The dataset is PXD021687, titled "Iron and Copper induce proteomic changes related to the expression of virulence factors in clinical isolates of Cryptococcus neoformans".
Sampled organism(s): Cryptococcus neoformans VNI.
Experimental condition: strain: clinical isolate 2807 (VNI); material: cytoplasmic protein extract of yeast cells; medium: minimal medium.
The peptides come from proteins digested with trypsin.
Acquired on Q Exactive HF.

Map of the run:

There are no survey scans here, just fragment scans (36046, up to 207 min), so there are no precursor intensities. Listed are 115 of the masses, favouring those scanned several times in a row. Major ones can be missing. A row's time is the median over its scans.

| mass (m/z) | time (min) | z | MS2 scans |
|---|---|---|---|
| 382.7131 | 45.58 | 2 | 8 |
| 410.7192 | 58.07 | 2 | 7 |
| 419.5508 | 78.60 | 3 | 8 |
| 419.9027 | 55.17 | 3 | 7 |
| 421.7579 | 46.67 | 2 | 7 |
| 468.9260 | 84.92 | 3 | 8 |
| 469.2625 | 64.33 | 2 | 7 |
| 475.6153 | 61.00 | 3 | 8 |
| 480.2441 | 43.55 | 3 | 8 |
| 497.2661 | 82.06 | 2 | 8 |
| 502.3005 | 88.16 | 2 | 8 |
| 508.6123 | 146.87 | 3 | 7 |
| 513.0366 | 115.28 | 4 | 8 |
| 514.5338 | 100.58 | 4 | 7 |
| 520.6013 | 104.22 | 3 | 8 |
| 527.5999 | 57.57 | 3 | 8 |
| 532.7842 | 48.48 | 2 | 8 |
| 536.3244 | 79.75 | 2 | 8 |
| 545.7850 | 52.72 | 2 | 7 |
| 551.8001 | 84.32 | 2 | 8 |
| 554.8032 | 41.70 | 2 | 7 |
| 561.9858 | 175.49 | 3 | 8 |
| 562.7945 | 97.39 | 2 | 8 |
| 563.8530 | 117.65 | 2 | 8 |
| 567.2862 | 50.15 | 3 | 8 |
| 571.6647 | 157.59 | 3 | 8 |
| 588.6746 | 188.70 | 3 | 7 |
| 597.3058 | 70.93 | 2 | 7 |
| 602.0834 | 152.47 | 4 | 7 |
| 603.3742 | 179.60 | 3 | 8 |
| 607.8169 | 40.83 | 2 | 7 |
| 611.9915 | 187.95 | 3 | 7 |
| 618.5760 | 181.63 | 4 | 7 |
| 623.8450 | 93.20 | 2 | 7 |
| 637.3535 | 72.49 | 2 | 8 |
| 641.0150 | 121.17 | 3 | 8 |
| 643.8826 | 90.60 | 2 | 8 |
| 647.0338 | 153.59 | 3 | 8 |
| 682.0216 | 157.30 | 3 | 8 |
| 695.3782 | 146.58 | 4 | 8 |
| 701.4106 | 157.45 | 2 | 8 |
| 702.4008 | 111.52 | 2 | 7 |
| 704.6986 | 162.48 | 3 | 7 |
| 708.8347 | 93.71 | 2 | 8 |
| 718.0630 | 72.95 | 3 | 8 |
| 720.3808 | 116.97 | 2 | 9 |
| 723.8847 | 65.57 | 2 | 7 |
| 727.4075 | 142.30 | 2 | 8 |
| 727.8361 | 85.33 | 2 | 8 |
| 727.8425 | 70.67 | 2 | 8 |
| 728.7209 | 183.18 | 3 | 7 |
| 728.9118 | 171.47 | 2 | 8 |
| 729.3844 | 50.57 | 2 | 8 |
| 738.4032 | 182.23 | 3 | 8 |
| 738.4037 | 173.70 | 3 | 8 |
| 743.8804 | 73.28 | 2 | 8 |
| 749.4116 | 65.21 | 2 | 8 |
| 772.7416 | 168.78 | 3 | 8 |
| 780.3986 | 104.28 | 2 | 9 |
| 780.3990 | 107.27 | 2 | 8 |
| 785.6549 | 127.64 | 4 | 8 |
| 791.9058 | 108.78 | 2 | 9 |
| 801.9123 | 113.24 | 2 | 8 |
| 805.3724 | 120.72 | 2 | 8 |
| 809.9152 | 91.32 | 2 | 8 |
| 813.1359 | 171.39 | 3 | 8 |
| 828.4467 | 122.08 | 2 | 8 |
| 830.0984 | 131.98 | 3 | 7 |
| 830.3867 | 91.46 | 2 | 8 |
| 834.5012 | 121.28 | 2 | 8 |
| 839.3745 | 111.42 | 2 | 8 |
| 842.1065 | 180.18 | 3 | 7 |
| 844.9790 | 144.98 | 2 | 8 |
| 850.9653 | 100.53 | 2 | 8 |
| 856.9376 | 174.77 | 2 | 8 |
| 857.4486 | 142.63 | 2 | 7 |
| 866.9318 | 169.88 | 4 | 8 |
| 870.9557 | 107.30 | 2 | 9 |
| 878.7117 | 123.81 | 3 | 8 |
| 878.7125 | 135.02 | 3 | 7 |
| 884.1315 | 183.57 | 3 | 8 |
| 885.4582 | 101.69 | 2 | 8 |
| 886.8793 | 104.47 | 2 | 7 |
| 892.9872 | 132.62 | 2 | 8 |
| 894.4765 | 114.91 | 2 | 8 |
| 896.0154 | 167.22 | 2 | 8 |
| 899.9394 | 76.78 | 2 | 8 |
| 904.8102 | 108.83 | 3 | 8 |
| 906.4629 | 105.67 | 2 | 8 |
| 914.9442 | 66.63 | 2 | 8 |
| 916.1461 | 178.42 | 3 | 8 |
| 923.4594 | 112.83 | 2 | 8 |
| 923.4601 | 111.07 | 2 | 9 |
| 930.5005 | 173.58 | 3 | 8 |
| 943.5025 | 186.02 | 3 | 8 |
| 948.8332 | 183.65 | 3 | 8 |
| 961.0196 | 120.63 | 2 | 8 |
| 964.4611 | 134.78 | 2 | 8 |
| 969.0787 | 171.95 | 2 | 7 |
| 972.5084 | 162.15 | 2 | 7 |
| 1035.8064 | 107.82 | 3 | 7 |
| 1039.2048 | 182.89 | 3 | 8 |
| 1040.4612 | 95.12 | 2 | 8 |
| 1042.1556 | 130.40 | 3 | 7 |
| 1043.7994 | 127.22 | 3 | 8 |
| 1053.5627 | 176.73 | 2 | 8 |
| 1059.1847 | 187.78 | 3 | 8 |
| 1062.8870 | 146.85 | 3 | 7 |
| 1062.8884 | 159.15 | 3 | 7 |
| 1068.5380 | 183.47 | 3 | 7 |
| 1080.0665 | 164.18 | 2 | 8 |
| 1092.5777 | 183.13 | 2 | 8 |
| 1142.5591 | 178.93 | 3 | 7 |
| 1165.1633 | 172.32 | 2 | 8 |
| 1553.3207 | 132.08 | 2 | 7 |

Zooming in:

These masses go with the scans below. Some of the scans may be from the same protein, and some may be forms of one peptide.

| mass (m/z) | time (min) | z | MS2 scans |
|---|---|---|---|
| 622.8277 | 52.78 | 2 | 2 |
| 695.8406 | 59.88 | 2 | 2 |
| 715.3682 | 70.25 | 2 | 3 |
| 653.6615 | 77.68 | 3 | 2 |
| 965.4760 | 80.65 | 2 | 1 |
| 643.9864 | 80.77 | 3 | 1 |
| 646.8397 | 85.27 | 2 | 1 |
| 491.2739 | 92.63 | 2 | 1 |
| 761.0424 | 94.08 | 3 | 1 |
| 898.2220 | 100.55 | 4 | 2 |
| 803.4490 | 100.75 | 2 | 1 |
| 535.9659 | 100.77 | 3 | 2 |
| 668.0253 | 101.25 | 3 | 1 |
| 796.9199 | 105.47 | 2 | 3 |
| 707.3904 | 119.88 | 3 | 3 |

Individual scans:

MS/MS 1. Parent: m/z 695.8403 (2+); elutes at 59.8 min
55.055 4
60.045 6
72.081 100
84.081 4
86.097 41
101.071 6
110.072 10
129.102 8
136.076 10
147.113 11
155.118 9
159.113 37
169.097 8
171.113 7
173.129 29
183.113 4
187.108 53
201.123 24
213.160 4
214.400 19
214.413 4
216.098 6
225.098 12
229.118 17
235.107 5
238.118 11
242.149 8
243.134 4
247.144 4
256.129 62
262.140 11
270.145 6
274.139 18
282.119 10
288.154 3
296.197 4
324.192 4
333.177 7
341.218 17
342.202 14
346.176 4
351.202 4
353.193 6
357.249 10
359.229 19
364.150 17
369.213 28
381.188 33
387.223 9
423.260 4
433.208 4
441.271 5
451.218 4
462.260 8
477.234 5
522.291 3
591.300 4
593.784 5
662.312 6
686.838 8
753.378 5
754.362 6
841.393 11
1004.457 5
Peak assignments: y1 +K (147.113), y2 +D (262.140), y4 +TV (462.260), y5 +E (591.300), y6 +Y (754.362), y7 +S (841.393), y8 +Y (1004.457), b2 +VS (187.108), b3 +S (274.139), b4 +I (387.223), y1-18 (129.102), y10-18^2 (593.784), b2-18 (169.097), b3-18 (256.129), b4-18 (369.213), a2 (159.113), a4 (359.229), parent-18^2 (686.838), SI-28 internal (173.129), SI-18 internal (183.113), SI internal (201.123), SSI-18 internal (270.145), SSI internal (288.154), SSIY internal (451.218), imm S (60.045), imm V (72.081), imm K-17 (84.081), imm L/I (86.097), imm Y (136.076)
Rank 1: VSSIYSYETVDK (near certain, 99%)

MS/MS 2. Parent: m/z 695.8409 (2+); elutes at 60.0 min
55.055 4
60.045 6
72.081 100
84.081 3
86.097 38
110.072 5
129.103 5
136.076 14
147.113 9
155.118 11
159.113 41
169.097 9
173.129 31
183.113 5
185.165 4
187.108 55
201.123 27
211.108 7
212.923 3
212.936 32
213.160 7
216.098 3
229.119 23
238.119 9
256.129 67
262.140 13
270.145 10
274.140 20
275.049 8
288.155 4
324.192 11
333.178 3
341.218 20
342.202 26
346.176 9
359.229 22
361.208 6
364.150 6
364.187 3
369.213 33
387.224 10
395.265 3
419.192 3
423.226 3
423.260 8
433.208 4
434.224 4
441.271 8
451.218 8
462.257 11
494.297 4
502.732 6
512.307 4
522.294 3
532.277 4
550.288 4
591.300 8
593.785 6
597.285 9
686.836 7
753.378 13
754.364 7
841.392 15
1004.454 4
Same precursor as scan 1 and at about the same time. The peaks in common include that scan's b4, y1, y2, y4, y5, y6, y7 and y8.
Peak assignments: y1 +K (147.113), y2 +D (262.140), y3 +V (361.208), y4 +T (462.257), y5 +E (591.300), y6 +Y (754.364), y7 +S (841.392), y8 +Y (1004.454), y8^2 (502.732), b2 +VS (187.108), b3 +S (274.140), b4 +I (387.224), b5 +Y (550.288), y1-18 (129.103), y10-18^2 (593.785), b2-18 (169.097), b3-18 (256.129), b4-18 (369.213), b5-18 (532.277), a2 (159.113), a4 (359.229), a5 (522.294), parent-18^2 (686.836), SI-28 internal (173.129), SI-18 internal (183.113), SI internal (201.123), SSI-18 internal (270.145), SSI internal (288.155), SIY-18 internal (346.176), SIY internal (364.187), SSIY internal (451.218), imm S (60.045), imm V (72.081), imm K-17 (84.081), imm L/I (86.097), imm Y (136.076)
Rank 1: VSSIYSYETVDK (near certain, 99%)

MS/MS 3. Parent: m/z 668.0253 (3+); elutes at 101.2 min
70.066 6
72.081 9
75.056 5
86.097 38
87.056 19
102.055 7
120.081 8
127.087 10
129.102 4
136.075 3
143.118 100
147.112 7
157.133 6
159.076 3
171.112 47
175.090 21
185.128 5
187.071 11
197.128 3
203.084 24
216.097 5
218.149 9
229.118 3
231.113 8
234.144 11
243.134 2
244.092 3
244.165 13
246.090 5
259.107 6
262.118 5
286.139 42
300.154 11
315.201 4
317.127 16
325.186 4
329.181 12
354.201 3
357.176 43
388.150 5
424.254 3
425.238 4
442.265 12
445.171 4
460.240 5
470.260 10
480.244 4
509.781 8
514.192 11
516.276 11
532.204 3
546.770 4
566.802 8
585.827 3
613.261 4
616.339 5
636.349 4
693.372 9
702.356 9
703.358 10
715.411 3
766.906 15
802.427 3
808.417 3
Peak assignments: y1 +K (147.112), y2 +S (234.144), y4 +PE (460.240), y5 +R (616.339), y6 +V (715.411), y10^2 (585.827), y11^2 +T (636.349), y12^2 +N (693.372), y13^2 +F (766.906), b2 +GI (171.112), b3 +D (286.139), b4 +A (357.176), b5 +L (470.260), y1-18 (129.102), a2 (143.118), a4 (329.181), a5 (442.265), AL-28 internal (157.133), DA-28 internal (159.076), AL internal (185.128), DA internal (187.071), NT internal (216.097), ID internal (229.118), FN internal (262.118), IDA internal (300.154), imm P (70.066), imm V (72.081), imm L/I (86.097), imm N (87.056), imm E (102.055), imm F (120.081)
Rank 1: GIDALFNTNLVEVRPESK (near certain, 99%)

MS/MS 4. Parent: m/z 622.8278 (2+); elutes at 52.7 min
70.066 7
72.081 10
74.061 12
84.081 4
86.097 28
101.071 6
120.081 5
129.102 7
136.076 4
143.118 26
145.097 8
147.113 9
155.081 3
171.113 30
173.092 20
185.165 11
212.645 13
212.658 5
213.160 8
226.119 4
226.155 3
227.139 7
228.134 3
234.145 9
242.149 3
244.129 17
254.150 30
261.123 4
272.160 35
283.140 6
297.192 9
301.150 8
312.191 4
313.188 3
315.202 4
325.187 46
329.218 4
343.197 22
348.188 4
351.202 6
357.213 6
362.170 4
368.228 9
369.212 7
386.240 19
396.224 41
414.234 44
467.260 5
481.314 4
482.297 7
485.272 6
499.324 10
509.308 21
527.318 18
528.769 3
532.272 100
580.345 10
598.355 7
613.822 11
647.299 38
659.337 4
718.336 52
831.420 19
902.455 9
Peak assignments: y1 +K (147.113), y2 +S (234.145), y3 +N (348.188), y5 +PS (532.272), y6 +D (647.299), y7 +A (718.336), y8 +L (831.420), y9 +A (902.455), b2 +GL (171.113), b3 +T (272.160), b4 +A (343.197), b5 +A (414.234), b6 +L (527.318), b7 +A (598.355), y1-18 (129.102), y11-18^2 (528.769), b3-18 (254.150), b4-18 (325.187), b5-18 (396.224), b6-18 (509.308), b7-18 (580.345), a2 (143.118), a4 (315.202), a5 (386.240), a6 (499.324), parent-18^2 (613.822), TA-28 internal (145.097), TA-18 internal (155.081), TA internal (173.092), TAA-18 internal (226.119), TAA internal (244.129), LTAA internal (357.213), imm P (70.066), imm T (74.061), imm K-17 (84.081), imm L/I (86.097)
Rank 1: GLTAALADPSNSK (near certain, 99%)

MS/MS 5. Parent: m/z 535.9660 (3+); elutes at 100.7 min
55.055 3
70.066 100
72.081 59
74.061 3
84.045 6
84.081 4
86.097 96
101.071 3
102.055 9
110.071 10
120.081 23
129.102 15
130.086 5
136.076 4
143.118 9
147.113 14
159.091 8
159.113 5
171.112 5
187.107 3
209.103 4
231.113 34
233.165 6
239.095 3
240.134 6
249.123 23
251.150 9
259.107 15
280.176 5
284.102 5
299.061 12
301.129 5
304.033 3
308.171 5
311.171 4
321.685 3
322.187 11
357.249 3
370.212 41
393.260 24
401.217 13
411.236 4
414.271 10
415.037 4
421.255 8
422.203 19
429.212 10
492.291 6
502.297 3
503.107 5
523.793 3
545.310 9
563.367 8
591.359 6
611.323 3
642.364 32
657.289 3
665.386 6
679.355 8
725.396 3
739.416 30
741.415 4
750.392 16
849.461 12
Peak assignments: y1 +K (147.113), y1^2 (74.061), y3 +PL (357.249), y4 +G (414.271), y5 +M (545.310), y6 +P (642.364), y6^2 (321.685), y7 +P (739.416), y7^2 (370.212), y10^2 +HAV (523.793), y13^2 +GLL (665.386), y1-18 (129.102), y1-17 (130.086), y8-17^2 (411.236), b2-18 (259.107), b4-18 (429.212), b6-18 (679.355), b7-18 (750.392), b8-18 (849.461), a1 (102.055), a2 (249.123), GL-28 internal (143.118), GL internal (171.112), HA internal (209.103), LH internal (251.150), HAV internal (308.171), LHA internal (322.187), GLLH internal (421.255), imm P (70.066), imm V (72.081), imm E-18 (84.045), imm K-17 (84.081), imm L/I (86.097), imm H (110.071), imm F (120.081)
Rank 1: EFGLLHAVPPMGPLK (near certain, 99%)

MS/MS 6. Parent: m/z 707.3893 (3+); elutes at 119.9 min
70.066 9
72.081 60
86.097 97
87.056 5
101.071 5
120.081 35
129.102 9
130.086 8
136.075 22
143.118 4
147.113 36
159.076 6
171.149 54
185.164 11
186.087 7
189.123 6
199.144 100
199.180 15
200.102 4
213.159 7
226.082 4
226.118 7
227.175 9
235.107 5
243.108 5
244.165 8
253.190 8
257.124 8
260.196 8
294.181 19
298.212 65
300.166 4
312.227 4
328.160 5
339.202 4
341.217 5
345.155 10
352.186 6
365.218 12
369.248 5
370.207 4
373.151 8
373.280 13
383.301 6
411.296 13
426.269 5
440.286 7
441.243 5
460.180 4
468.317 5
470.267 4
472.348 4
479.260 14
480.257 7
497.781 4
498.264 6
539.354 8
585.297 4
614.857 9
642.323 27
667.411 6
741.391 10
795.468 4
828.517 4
Peak assignments: y1 +K (147.113), y2 +F (294.181), y3 +A (365.218), y4 +N (479.260), y5 +Y (642.323), y6 +V (741.391), b2 +VV (199.144), b3 +V (298.212), b4 +I (411.296), b5 +G (468.317), b6 +A (539.354), b8 +GA (667.411), b10 +AG (795.468), y1-18 (129.102), y1-17 (130.086), a2 (171.149), a4 (383.301), SA internal (159.076), VI-28 internal (185.164), AN internal (186.087), AGA internal (200.102), VI internal (213.159), NQ internal (243.108), AAN internal (257.124), VVI internal (312.227), VIGA internal (341.217), VVIG internal (369.248), imm V (72.081), imm L/I (86.097), imm N (87.056), imm Q (101.071), imm F (120.081), imm Y (136.075)
Rank 1: VVVIGAGAAGLSAANQVYNAFK (near certain, 99%)

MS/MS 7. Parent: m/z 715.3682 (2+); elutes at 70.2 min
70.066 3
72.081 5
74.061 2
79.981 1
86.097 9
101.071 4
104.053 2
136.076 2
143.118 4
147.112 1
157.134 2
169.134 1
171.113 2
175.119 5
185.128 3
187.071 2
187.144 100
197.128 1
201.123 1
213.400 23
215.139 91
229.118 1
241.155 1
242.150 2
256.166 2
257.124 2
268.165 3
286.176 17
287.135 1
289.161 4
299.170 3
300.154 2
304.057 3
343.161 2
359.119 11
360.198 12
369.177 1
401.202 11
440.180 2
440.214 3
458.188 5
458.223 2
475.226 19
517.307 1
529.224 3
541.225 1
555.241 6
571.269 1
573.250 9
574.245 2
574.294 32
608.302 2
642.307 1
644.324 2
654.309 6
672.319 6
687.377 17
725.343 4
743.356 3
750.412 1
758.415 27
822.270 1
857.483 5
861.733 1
Peak assignments: y1 +R (175.119), y2 +N (289.161), y3 +A (360.198), y4 +D (475.226), y5 +V (574.294), y6 +I (687.377), y7 +A (758.415), y8 +V (857.483), y12^2 (608.302), b2 +TL (215.139), b3 +A (286.176), b4 +D (401.202), b5 +G (458.223), b6 +D (573.250), b7 +V (672.319), b8 +A (743.356), b2-18 (197.128), b3-18 (268.165), b5-18 (440.214), b6-18 (555.241), b7-18 (654.309), b8-18 (725.343), a1 (74.061), a2 (187.144), a7 (644.324), VA-28 internal (143.118), LA-28 internal (157.134), VA internal (171.113), LA internal (185.128), AD internal (187.071), LAD internal (300.154), GDVA internal (343.161), ADGD internal (359.119), imm V (72.081), imm L/I (86.097)
Rank 1: TLADGDVAIVDANR (near certain, 99%)

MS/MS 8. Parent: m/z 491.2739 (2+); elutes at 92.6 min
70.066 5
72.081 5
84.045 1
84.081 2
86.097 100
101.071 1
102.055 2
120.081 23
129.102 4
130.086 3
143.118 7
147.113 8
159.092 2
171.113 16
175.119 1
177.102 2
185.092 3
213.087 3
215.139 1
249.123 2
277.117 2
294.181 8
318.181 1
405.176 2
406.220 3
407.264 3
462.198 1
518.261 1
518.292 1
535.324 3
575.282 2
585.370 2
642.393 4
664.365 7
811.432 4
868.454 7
Peak assignments: none made
Rank 1: no confident match

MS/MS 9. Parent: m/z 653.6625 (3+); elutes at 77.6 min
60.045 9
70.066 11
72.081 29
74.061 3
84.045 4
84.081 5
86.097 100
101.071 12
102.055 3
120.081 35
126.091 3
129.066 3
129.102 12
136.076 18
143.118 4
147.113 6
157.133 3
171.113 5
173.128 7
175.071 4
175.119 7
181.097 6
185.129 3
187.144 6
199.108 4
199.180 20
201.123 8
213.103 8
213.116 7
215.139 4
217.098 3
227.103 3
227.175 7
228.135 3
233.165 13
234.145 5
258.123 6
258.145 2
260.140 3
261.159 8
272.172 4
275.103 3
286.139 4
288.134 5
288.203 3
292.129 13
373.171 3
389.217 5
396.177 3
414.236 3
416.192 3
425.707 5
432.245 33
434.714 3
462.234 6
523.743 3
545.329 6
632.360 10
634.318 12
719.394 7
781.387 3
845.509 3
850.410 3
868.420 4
Peak assignments: y1 +K (147.113), y1^2 (74.061), y2 +S (234.145), y4 +PT (432.245), y5 +L (545.329), y6 +S (632.360), y7 +S (719.394), b5 (634.318), b6 +F (781.387), b7 +S (868.420), b7^2 (434.714), y1-18 (129.102), y4-18 (414.236), b7-18 (850.410), b7-18^2 (425.707), LG-28 internal (143.118), LG internal (171.113), SL-28 internal (173.128), SS internal (175.071), PT-18 internal (181.097), PT internal (199.108), SL internal (201.123), SLG internal (258.145), LGD internal (286.139), SLGD internal (373.171), imm S (60.045), imm P (70.066), imm V (72.081), imm E-18 (84.045), imm K-17 (84.081), imm L/I (86.097), imm E (102.055), imm F (120.081), imm Y (136.076)
Rank 1: KYENVFSLGDSSSLPTSK (near certain, 99%)

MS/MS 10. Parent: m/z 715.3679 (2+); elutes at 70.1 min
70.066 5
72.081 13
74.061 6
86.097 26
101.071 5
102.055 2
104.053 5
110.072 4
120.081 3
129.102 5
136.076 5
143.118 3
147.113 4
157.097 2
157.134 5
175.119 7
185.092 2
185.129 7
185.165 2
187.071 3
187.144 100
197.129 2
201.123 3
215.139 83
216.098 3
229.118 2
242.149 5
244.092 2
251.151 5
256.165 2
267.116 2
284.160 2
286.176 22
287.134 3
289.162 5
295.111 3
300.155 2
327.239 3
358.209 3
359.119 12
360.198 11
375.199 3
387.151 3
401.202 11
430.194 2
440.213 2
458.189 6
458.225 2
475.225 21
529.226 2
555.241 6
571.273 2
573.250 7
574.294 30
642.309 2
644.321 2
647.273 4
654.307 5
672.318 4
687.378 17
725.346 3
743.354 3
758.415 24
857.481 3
Same precursor as scan 7 and at about the same time. Shared peaks include that scan's y1, y2, y3, y4, y5, y6, y7 and y8.
Peak assignments: y1 +R (175.119), y2 +N (289.162), y3 +A (360.198), y4 +D (475.225), y5 +V (574.294), y6 +I (687.378), y7 +A (758.415), y8 +V (857.481), b2 +TL (215.139), b3 +A (286.176), b4 +D (401.202), b5 +G (458.225), b6 +D (573.250), b7 +V (672.318), b8 +A (743.354), b2-18 (197.129), b5-18 (440.213), b6-18 (555.241), b7-18 (654.307), b8-18 (725.346), a1 (74.061), a2 (187.144), a7 (644.321), LA-28 internal (157.134), LA internal (185.129), AD internal (187.071), ADG internal (244.092), LAD internal (300.155), ADGD internal (359.119), DGDV internal (387.151), imm V (72.081), imm L/I (86.097)
Rank 1: TLADGDVAIVDANR (near certain, 99%)

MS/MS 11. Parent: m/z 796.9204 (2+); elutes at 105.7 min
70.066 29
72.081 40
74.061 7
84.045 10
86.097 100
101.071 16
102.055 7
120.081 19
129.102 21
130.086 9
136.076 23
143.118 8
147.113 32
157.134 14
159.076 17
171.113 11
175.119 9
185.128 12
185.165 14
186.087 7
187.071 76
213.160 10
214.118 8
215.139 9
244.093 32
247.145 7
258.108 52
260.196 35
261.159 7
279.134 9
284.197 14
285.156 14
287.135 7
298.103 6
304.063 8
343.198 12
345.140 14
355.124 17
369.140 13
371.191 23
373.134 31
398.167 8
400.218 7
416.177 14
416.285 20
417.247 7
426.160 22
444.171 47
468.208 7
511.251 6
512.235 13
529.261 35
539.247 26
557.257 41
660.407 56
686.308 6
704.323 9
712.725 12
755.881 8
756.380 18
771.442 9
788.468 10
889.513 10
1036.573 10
Peak assignments: y1 +K (147.113), y2 +I (260.196), y4 +GV (416.285), y6 +PF (660.407), y7 +Q (788.468), y8 +T (889.513), y9 +F (1036.573), b2 +GE (187.071), b3 +G (244.093), b4 +E (373.134), b5 +A (444.171), b6 +I (557.257), b7 +F (704.323), y1-18 (129.102), y1-17 (130.086), y7-17 (771.442), b4-18 (355.124), b5-18 (426.160), b6-18 (539.247), b7-18 (686.308), a2 (159.076), a4 (345.140), a5 (416.177), a6 (529.261), AI-28 internal (157.134), AI internal (185.128), VI-28 internal (185.165), VI internal (213.160), GEA internal (258.108), IF internal (261.159), GEAI internal (371.191), FGVI internal (417.247), imm P (70.066), imm V (72.081), imm T (74.061), imm E-18 (84.045), imm L/I (86.097), imm Q (101.071), imm E (102.055), imm F (120.081)
Rank 1: GEGEAIFTQPFGVIK (near certain, 99%)

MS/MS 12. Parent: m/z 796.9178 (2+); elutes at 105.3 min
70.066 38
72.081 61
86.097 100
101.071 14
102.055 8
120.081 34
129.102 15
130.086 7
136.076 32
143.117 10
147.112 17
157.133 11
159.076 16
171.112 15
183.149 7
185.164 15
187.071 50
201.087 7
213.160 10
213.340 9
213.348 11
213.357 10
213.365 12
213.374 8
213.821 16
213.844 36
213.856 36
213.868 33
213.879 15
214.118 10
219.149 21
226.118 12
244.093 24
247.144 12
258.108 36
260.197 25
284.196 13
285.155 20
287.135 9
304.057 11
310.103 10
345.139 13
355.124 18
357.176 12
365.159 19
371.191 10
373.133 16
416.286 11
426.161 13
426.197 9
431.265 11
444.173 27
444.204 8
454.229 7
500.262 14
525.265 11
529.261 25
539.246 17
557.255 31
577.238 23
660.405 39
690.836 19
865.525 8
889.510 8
The same precursor as scan 11 and at about the same time. Shared peaks include that scan's b4, b5, b6, y1, y2, y4, y6 and y8.
Peak assignments: y1 +K (147.112), y2 +I (260.197), y4 +GV (416.286), y6 +PF (660.405), y8 +TQ (889.510), b2 +GE (187.071), b3 +G (244.093), b4 +E (373.133), b5 +A (444.173), b6 +I (557.255), y1-18 (129.102), y1-17 (130.086), b4-18 (355.124), b5-18 (426.161), b6-18 (539.246), a2 (159.076), a4 (345.139), a6 (529.261), VI-28 internal (185.164), EA internal (201.087), VI internal (213.160), QP internal (226.118), GEA internal (258.108), GEAI internal (371.191), imm P (70.066), imm V (72.081), imm L/I (86.097), imm Q (101.071), imm E (102.055), imm F (120.081)
Rank 1: GEGEAIFTQPFGVIK (near certain, 99%)

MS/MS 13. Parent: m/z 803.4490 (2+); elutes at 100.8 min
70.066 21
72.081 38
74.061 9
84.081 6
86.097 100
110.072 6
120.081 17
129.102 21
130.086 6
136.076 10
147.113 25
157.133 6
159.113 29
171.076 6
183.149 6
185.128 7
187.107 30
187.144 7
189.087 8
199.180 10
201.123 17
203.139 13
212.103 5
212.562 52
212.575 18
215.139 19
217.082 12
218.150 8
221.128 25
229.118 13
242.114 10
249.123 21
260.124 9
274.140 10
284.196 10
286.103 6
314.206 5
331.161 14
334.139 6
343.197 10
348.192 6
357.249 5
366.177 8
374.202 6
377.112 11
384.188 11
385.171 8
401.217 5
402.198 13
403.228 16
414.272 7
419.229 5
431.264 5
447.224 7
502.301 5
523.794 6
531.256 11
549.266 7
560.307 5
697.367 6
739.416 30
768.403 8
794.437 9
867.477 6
Same neutral mass as scan 5, in a different charge state and at about the same time. Recurring here: scan 5's y1, y3, y4, y7 and y10^2.
Peak assignments: y1 +K (147.113), y3 +PL (357.249), y4 +G (414.272), y7 +PPM (739.416), y10^2 +HAV (523.794), b3 +EFG (334.139), b4 +L (447.224), b5 +L (560.307), b6 +H (697.367), b7 +A (768.403), b8 +V (867.477), y1-18 (129.102), y1-17 (130.086), a2 (249.123), a4 (419.229), parent-18^2 (794.437), GLL internal (284.196), FGLL internal (431.264), imm P (70.066), imm V (72.081), imm K-17 (84.081), imm L/I (86.097), imm H (110.072), imm F (120.081)
Rank 1: EFGLLHAVPPMGPLK (near certain, 99%)

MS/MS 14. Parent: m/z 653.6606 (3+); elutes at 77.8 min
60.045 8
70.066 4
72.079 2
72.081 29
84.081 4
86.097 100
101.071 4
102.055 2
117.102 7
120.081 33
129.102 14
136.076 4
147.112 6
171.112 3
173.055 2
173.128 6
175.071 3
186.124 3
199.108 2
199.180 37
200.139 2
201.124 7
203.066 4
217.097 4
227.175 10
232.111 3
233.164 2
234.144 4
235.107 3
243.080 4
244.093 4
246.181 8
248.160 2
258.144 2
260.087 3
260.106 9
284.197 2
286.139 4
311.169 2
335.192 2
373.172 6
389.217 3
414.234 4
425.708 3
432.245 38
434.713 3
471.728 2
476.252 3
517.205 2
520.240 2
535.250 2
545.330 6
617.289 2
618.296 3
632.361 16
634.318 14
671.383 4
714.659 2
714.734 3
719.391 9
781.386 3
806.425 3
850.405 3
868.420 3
Same precursor as scan 9 and at about the same time. Recurring here: scan 9's b7, b7^2, y1, y2, y4, y5, y6 and y7.
Peak assignments: y1 +K (147.112), y2 +S (234.144), y3 +T (335.192), y4 +P (432.245), y5 +L (545.330), y6 +S (632.361), y7 +S (719.391), y8 +S (806.425), b4 (535.250), b5 +V (634.318), b6 +F (781.386), b7 +S (868.420), b7^2 (434.713), y1-18 (129.102), y4-18 (414.234), b5-17 (617.289), b7-18 (850.405), b7-18^2 (425.708), LG internal (171.112), GD internal (173.055), SL-28 internal (173.128), SS internal (175.071), PT internal (199.108), SL internal (201.124), DS internal (203.066), FS-18 internal (217.097), FS internal (235.107), EN internal (244.093), SLG internal (258.144), GDS internal (260.087), LGD internal (286.139), SLGD internal (373.172), imm S (60.045), imm P (70.066), imm V (72.081), imm K-17 (84.081), imm L/I (86.097), imm E (102.055), imm F (120.081), imm Y (136.076)
Rank 1: KYENVFSLGDSSSLPTSK (near certain, 99%)

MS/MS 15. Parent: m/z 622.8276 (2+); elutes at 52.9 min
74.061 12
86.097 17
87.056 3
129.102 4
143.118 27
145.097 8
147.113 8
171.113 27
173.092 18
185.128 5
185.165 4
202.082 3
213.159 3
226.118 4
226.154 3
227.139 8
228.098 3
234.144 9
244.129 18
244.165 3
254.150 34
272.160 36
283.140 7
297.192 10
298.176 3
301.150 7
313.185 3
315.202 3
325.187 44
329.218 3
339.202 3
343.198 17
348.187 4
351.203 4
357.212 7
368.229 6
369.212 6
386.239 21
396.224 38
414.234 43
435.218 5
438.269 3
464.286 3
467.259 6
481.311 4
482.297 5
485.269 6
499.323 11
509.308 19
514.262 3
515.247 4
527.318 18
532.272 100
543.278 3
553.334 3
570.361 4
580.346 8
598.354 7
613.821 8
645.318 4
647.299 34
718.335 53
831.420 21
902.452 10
The same precursor as scan 4 and at about the same time. Recurring here: scan 4's y1, y2, y3, y5, y6, y7, y8 and y9.
Peak assignments: y1 +K (147.113), y2 +S (234.144), y3 +N (348.187), y4 +S (435.218), y5 +P (532.272), y6 +D (647.299), y7 +A (718.335), y8 +L (831.420), y9 +A (902.452), b2 +GL (171.113), b3 +T (272.160), b4 +A (343.198), b5 +A (414.234), b6 +L (527.318), b7 +A (598.354), y1-18 (129.102), y5-18 (514.262), y5-17 (515.247), b3-18 (254.150), b4-18 (325.187), b5-18 (396.224), b6-18 (509.308), b7-18 (580.346), a2 (143.118), a3 (244.165), a4 (315.202), a5 (386.239), a6 (499.323), a7 (570.361), parent-18^2 (613.821), TA-28 internal (145.097), TA internal (173.092), AL internal (185.128), SN internal (202.082), TAA-18 internal (226.118), TAA internal (244.129), LTAA internal (357.212), imm T (74.061), imm L/I (86.097), imm N (87.056)
Rank 1: GLTAALADPSNSK (near certain, 99%)

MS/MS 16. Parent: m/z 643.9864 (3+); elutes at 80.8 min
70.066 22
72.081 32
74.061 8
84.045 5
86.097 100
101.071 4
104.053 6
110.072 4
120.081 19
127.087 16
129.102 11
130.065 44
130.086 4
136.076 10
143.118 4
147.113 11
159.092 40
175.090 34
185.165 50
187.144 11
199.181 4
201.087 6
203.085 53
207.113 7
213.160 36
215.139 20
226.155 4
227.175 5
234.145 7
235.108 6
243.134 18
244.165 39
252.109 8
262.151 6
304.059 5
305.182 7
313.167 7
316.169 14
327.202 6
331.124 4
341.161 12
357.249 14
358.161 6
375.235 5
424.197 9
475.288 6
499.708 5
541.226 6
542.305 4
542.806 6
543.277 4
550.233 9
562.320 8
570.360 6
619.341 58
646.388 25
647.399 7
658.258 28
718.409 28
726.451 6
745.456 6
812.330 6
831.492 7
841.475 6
Peak assignments: y1 +K (147.113), y1^2 (74.061), y2 +S (234.145), y3 +A (305.182), y5 +GL (475.288), y6 +S (562.320), y7 +G (619.341), y8 +V (718.409), y9 +L (831.492), b2 +NH (252.109), b5 +DYQ (658.258), b7 +PG (812.330), b8^2 +W (499.708), b9^2 +T (550.233), y1-18 (129.102), y1-17 (130.086), b9-18^2 (541.226), LV-28 internal (185.165), TL-28 internal (187.144), LV internal (213.160), TL internal (215.139), PGW internal (341.161), imm P (70.066), imm V (72.081), imm Q-17 (84.045), imm L/I (86.097), imm Q (101.071), imm H (110.072), imm Y (136.076), imm W (159.092)
Rank 1: NHDYQPGWTLVGSGLASK (near certain, 99%)
Likely also present: AMLEDGVNVLPK/2 at m/z 643.34, with b2 (203.085), y2 (244.165), b3 (316.169), y3 (357.249), y5 (570.360), y7 (726.451), y8 (841.475)

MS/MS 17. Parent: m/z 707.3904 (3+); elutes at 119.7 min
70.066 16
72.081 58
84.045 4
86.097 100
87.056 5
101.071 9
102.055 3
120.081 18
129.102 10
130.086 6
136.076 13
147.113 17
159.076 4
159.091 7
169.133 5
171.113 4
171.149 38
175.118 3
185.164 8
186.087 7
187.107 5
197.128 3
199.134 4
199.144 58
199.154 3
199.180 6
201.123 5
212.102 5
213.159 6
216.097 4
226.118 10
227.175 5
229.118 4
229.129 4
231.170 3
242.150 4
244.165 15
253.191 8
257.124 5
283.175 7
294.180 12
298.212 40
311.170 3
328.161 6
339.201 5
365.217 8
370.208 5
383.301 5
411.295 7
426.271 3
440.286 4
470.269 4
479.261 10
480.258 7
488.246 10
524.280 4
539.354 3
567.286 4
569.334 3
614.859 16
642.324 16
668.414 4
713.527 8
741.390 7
Same precursor as scan 6 and at about the same time. Shared peaks include that scan's b4, b6, y1, y2, y3, y4, y5 and y6.
Peak assignments: y1 +K (147.113), y2 +F (294.180), y3 +A (365.217), y4 +N (479.261), y5 +Y (642.324), y6 +V (741.390), b2 +VV (199.144), b3 +V (298.212), b4 +I (411.295), b6 +GA (539.354), y1-18 (129.102), y1-17 (130.086), a2 (171.149), a4 (383.301), SA internal (159.076), IG internal (171.113), VI-28 internal (185.164), AN internal (186.087), LS internal (201.123), VI internal (213.159), IGA internal (242.150), AAN internal (257.124), imm V (72.081), imm Q-17 (84.045), imm L/I (86.097), imm N (87.056), imm Q (101.071), imm F (120.081), imm Y (136.076)
Rank 1: VVVIGAGAAGLSAANQVYNAFK (very likely, 90%)

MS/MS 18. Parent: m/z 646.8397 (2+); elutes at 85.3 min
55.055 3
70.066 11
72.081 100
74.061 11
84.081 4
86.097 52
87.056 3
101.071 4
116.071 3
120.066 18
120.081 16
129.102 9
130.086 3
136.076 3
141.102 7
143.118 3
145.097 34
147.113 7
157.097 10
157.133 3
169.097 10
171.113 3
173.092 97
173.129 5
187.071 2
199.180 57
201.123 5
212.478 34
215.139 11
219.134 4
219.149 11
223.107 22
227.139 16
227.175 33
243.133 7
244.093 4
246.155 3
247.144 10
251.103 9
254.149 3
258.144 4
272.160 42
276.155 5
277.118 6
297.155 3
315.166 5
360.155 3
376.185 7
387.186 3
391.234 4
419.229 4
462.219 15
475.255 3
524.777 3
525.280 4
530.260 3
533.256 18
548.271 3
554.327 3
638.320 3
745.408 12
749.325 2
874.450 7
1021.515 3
Peak assignments: y1 +K (147.113), y2 +E (276.155), y4 +GE (462.219), y5 +A (533.256), y7 +VL (745.408), y8 +E (874.450), y9 +F (1021.515), b2 +TA (173.092), b3 +V (272.160), b4 +F (419.229), b5 +E (548.271), y1-18 (129.102), y1-17 (130.086), y2-18 (258.144), y3-18 (387.186), b3-18 (254.149), b5-18 (530.260), a1 (74.061), a2 (145.097), a4 (391.234), parent-17^2 (638.320), AV-28 internal (143.118), AV internal (171.113), GE internal (187.071), VF-28 internal (219.149), VF internal (247.144), FE internal (277.118), VFE internal (376.185), VFEV internal (475.255), imm V (72.081), imm K-17 (84.081), imm L/I (86.097), imm F (120.081)
Rank 1: TAVFEVLAGEEK (near certain, 99%)

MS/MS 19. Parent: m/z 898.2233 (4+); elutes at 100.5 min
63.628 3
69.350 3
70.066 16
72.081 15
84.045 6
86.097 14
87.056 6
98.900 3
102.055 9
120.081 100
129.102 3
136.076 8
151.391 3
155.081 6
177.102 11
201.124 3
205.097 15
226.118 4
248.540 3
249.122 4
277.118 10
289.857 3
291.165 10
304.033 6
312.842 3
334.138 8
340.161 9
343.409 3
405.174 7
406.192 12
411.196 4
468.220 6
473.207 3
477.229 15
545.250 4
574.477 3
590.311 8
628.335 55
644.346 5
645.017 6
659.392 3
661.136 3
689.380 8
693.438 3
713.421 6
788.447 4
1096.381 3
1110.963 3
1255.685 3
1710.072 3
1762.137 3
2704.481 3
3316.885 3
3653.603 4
Peak assignments: y3 +GSK (291.165), y4 +D (406.192), y5 +A (477.229), y6 +L (590.311), y7 +V (689.380), y8 +V (788.447), y13^2 (628.335), b18^3 (644.346), y1-18 (129.102), PG internal (155.081), GF-28 internal (177.102), SL internal (201.124), GF internal (205.097), PQ internal (226.118), FE-28 internal (249.122), FE internal (277.118), GFE internal (334.138), PQN internal (340.161), AGFE internal (405.174), PQNA internal (411.196), PGANQ internal (468.220), imm P (70.066), imm V (72.081), imm E-18 (84.045), imm L/I (86.097), imm N (87.056), imm E (102.055), imm F (120.081)
Rank 1: RPVSSLIGNQFAHIPQNAAGFEPGANQVVLADGSK (toss-up, 60%)

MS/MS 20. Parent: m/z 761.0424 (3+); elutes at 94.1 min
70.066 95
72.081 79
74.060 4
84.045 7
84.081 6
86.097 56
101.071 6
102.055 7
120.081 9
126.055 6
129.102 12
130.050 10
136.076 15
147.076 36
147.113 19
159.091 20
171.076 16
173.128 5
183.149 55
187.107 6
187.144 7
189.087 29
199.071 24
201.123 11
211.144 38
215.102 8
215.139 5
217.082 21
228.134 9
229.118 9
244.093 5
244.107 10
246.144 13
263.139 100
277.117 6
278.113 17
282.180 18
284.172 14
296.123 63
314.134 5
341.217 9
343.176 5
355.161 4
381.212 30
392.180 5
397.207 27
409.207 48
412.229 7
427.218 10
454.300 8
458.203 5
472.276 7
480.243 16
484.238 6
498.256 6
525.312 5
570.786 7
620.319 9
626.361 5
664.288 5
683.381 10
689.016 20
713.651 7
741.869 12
Peak assignments: y1 +K (147.113), y1^2 (74.060), y2 +H (284.172), y3 +Q (412.229), y4 +L (525.312), y5 +T (626.361), y6 +G (683.381), y10^2 (570.786), y11^2 +V (620.319), y13^2 +GW (741.869), y19^3 (689.016), b2 +ES (217.082), b3 +P (314.134), b4 +L (427.218), b5 +A (498.256), y1-18 (129.102), b2-18 (199.071), b3-18 (296.123), b4-18 (409.207), b5-18 (480.243), a1 (102.055), a2 (189.087), PL-28 internal (183.149), SV internal (187.107), TL-28 internal (187.144), PL internal (211.144), VD internal (215.102), TL internal (215.139), DQ internal (244.093), GW internal (244.107), PLA internal (282.180), VGW internal (343.176), PLAD internal (397.207), GWVD internal (458.203), PLADS internal (484.238), imm P (70.066), imm V (72.081), imm E-18 (84.045), imm K-17 (84.081), imm L/I (86.097), imm Q (101.071), imm W (159.091)
Rank 1: ESPLADSVGWVDVDQGTLQHK (near certain, 99%)

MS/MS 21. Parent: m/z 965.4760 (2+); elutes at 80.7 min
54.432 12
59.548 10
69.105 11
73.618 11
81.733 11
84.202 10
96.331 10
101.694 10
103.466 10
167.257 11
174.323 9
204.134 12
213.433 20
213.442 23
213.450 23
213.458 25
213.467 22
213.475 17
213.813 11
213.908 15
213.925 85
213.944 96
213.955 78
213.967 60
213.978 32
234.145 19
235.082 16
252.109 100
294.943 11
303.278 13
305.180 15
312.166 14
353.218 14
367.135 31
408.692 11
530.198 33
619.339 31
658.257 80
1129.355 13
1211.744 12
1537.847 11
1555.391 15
The same neutral mass as scan 16, at another charge and at about the same time. Shared peaks include that scan's b2, b5, y2, y3 and y7.
Peak assignments: y2 +SK (234.145), y3 +A (305.180), y7 (619.339), b2 +NH (252.109), b3 +D (367.135), b4 +Y (530.198), b5 +Q (658.257), b2-17 (235.082)
Rank 1: NHDYQPGWTLVGSGLASK (very likely, 90%)

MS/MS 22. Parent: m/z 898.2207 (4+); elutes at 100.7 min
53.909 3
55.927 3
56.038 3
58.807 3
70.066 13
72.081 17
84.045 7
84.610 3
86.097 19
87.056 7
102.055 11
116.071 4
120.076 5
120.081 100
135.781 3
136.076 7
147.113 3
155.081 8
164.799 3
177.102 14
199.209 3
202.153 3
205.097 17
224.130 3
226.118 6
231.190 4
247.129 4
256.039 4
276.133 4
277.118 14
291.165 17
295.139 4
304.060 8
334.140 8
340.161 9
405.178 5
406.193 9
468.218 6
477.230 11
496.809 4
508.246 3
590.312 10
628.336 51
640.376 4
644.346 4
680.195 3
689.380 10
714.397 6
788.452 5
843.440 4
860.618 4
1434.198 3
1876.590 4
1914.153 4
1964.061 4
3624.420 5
Peak assignments: y1 +K (147.113), y3 +GS (291.165), y4 +D (406.193), y5 +A (477.230), y6 +L (590.312), y7 +V (689.380), y8 +V (788.452), y13^2 (628.336), b6 (640.376), b18^3 (644.346), PG internal (155.081), GF-28 internal (177.102), GF internal (205.097), PQ internal (226.118), QF internal (276.133), FE internal (277.118), GFE internal (334.140), PQN internal (340.161), AGFE internal (405.178), PGANQ internal (468.218), imm P (70.066), imm V (72.081), imm E-18 (84.045), imm L/I (86.097), imm N (87.056), imm E (102.055), imm F (120.081)
Rank 1: RPVSSLIGNQFAHIPQNAAGFEPGANQVVLADGSK (very likely, 90%)

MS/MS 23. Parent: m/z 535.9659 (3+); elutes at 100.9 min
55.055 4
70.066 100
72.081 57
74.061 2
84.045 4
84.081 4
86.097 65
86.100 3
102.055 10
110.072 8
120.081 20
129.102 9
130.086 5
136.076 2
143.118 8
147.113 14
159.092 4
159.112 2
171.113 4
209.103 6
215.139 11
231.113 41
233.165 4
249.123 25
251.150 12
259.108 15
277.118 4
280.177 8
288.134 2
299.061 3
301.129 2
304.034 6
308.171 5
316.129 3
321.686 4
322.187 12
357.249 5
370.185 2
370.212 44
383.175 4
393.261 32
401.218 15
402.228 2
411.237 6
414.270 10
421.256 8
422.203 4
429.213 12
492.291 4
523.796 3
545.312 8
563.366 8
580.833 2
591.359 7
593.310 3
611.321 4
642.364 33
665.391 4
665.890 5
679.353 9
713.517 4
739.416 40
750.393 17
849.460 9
The same precursor as scan 5 and at about the same time. The peaks in common include scan 5's y4, y5, y6, y6^2, y7, y7^2, y10^2 and y13^2.
Peak assignments: y1 +K (147.113), y1^2 (74.061), y3 +PL (357.249), y4 +G (414.270), y5 +M (545.312), y6 +P (642.364), y6^2 (321.686), y7 +P (739.416), y7^2 (370.212), y10^2 +HAV (523.796), y13^2 +GLL (665.391), b2 +EF (277.118), y1-18 (129.102), y1-17 (130.086), y8-17^2 (411.237), b2-18 (259.108), b3-18 (316.129), b4-18 (429.213), b6-18 (679.353), b7-18 (750.393), b8-18 (849.460), a1 (102.055), a2 (249.123), GL-28 internal (143.118), GL internal (171.113), HA internal (209.103), LH internal (251.150), HAV internal (308.171), LHA internal (322.187), PPMG internal (383.175), GLLH internal (421.256), PPMGPL internal (593.310), imm P (70.066), imm V (72.081), imm E-18 (84.045), imm K-17 (84.081), imm L/I (86.097), imm H (110.072), imm F (120.081), y13^2 13C (665.890)
Rank 1: EFGLLHAVPPMGPLK (near certain, 99%)

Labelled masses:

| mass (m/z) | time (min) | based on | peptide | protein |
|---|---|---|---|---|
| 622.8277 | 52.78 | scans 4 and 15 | GLTAALADPSNSK | Sulfide:quinone oxidoreductase, mitochondrial (J9W230) |
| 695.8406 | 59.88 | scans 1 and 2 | VSSIYSYETVDK | Sulfide:quinone oxidoreductase, mitochondrial (J9W230) |
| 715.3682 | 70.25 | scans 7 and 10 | TLADGDVAIVDANR | Sulfide:quinone oxidoreductase, mitochondrial (J9W230) |
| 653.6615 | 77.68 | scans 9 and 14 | KYENVFSLGDSSSLPTSK | Sulfide:quinone oxidoreductase, mitochondrial (J9W230) |
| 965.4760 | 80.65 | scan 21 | NHDYQPGWTLVGSGLASK | Sulfide:quinone oxidoreductase, mitochondrial (J9W230) |
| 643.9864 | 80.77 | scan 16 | NHDYQPGWTLVGSGLASK | Sulfide:quinone oxidoreductase, mitochondrial (J9W230) |
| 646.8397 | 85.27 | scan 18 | TAVFEVLAGEEK | Sulfide:quinone oxidoreductase, mitochondrial (J9W230) |
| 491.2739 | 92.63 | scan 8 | unassigned | - |
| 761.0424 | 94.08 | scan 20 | ESPLADSVGWVDVDQGTLQHK | Sulfide:quinone oxidoreductase, mitochondrial (J9W230) |
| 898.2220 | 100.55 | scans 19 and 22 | RPVSSLIGNQFAHIPQNAAGFEPGANQVVLADGSK | Sulfide:quinone oxidoreductase, mitochondrial (J9W230) |
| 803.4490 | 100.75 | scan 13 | EFGLLHAVPPMGPLK | Sulfide:quinone oxidoreductase, mitochondrial (J9W230) |
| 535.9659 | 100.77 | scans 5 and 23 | EFGLLHAVPPMGPLK | Sulfide:quinone oxidoreductase, mitochondrial (J9W230) |
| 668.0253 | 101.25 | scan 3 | GIDALFNTNLVEVRPESK | Sulfide:quinone oxidoreductase, mitochondrial (J9W230) |
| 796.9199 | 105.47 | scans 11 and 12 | GEGEAIFTQPFGVIK | Sulfide:quinone oxidoreductase, mitochondrial (J9W230) |
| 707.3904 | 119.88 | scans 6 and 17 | VVVIGAGAAGLSAANQVYNAFK | Sulfide:quinone oxidoreductase, mitochondrial (J9W230) |

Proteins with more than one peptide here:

- Scans 1, 2, 3, 4, 5, 6, 7, 9, 10, 11, 12, 13, 14, 15, 16, 17, 18, 20, 21, 22 and 23: 12 peptides of Sulfide:quinone oxidoreductase, mitochondrial (CNAG_01981, J9W230). These scans cover residues 39-60, 65-96, 101-135, 156-180, 190-204, 256-285, 292-306 and 310-348 of its 458 residues. Scan 19 may belong here too.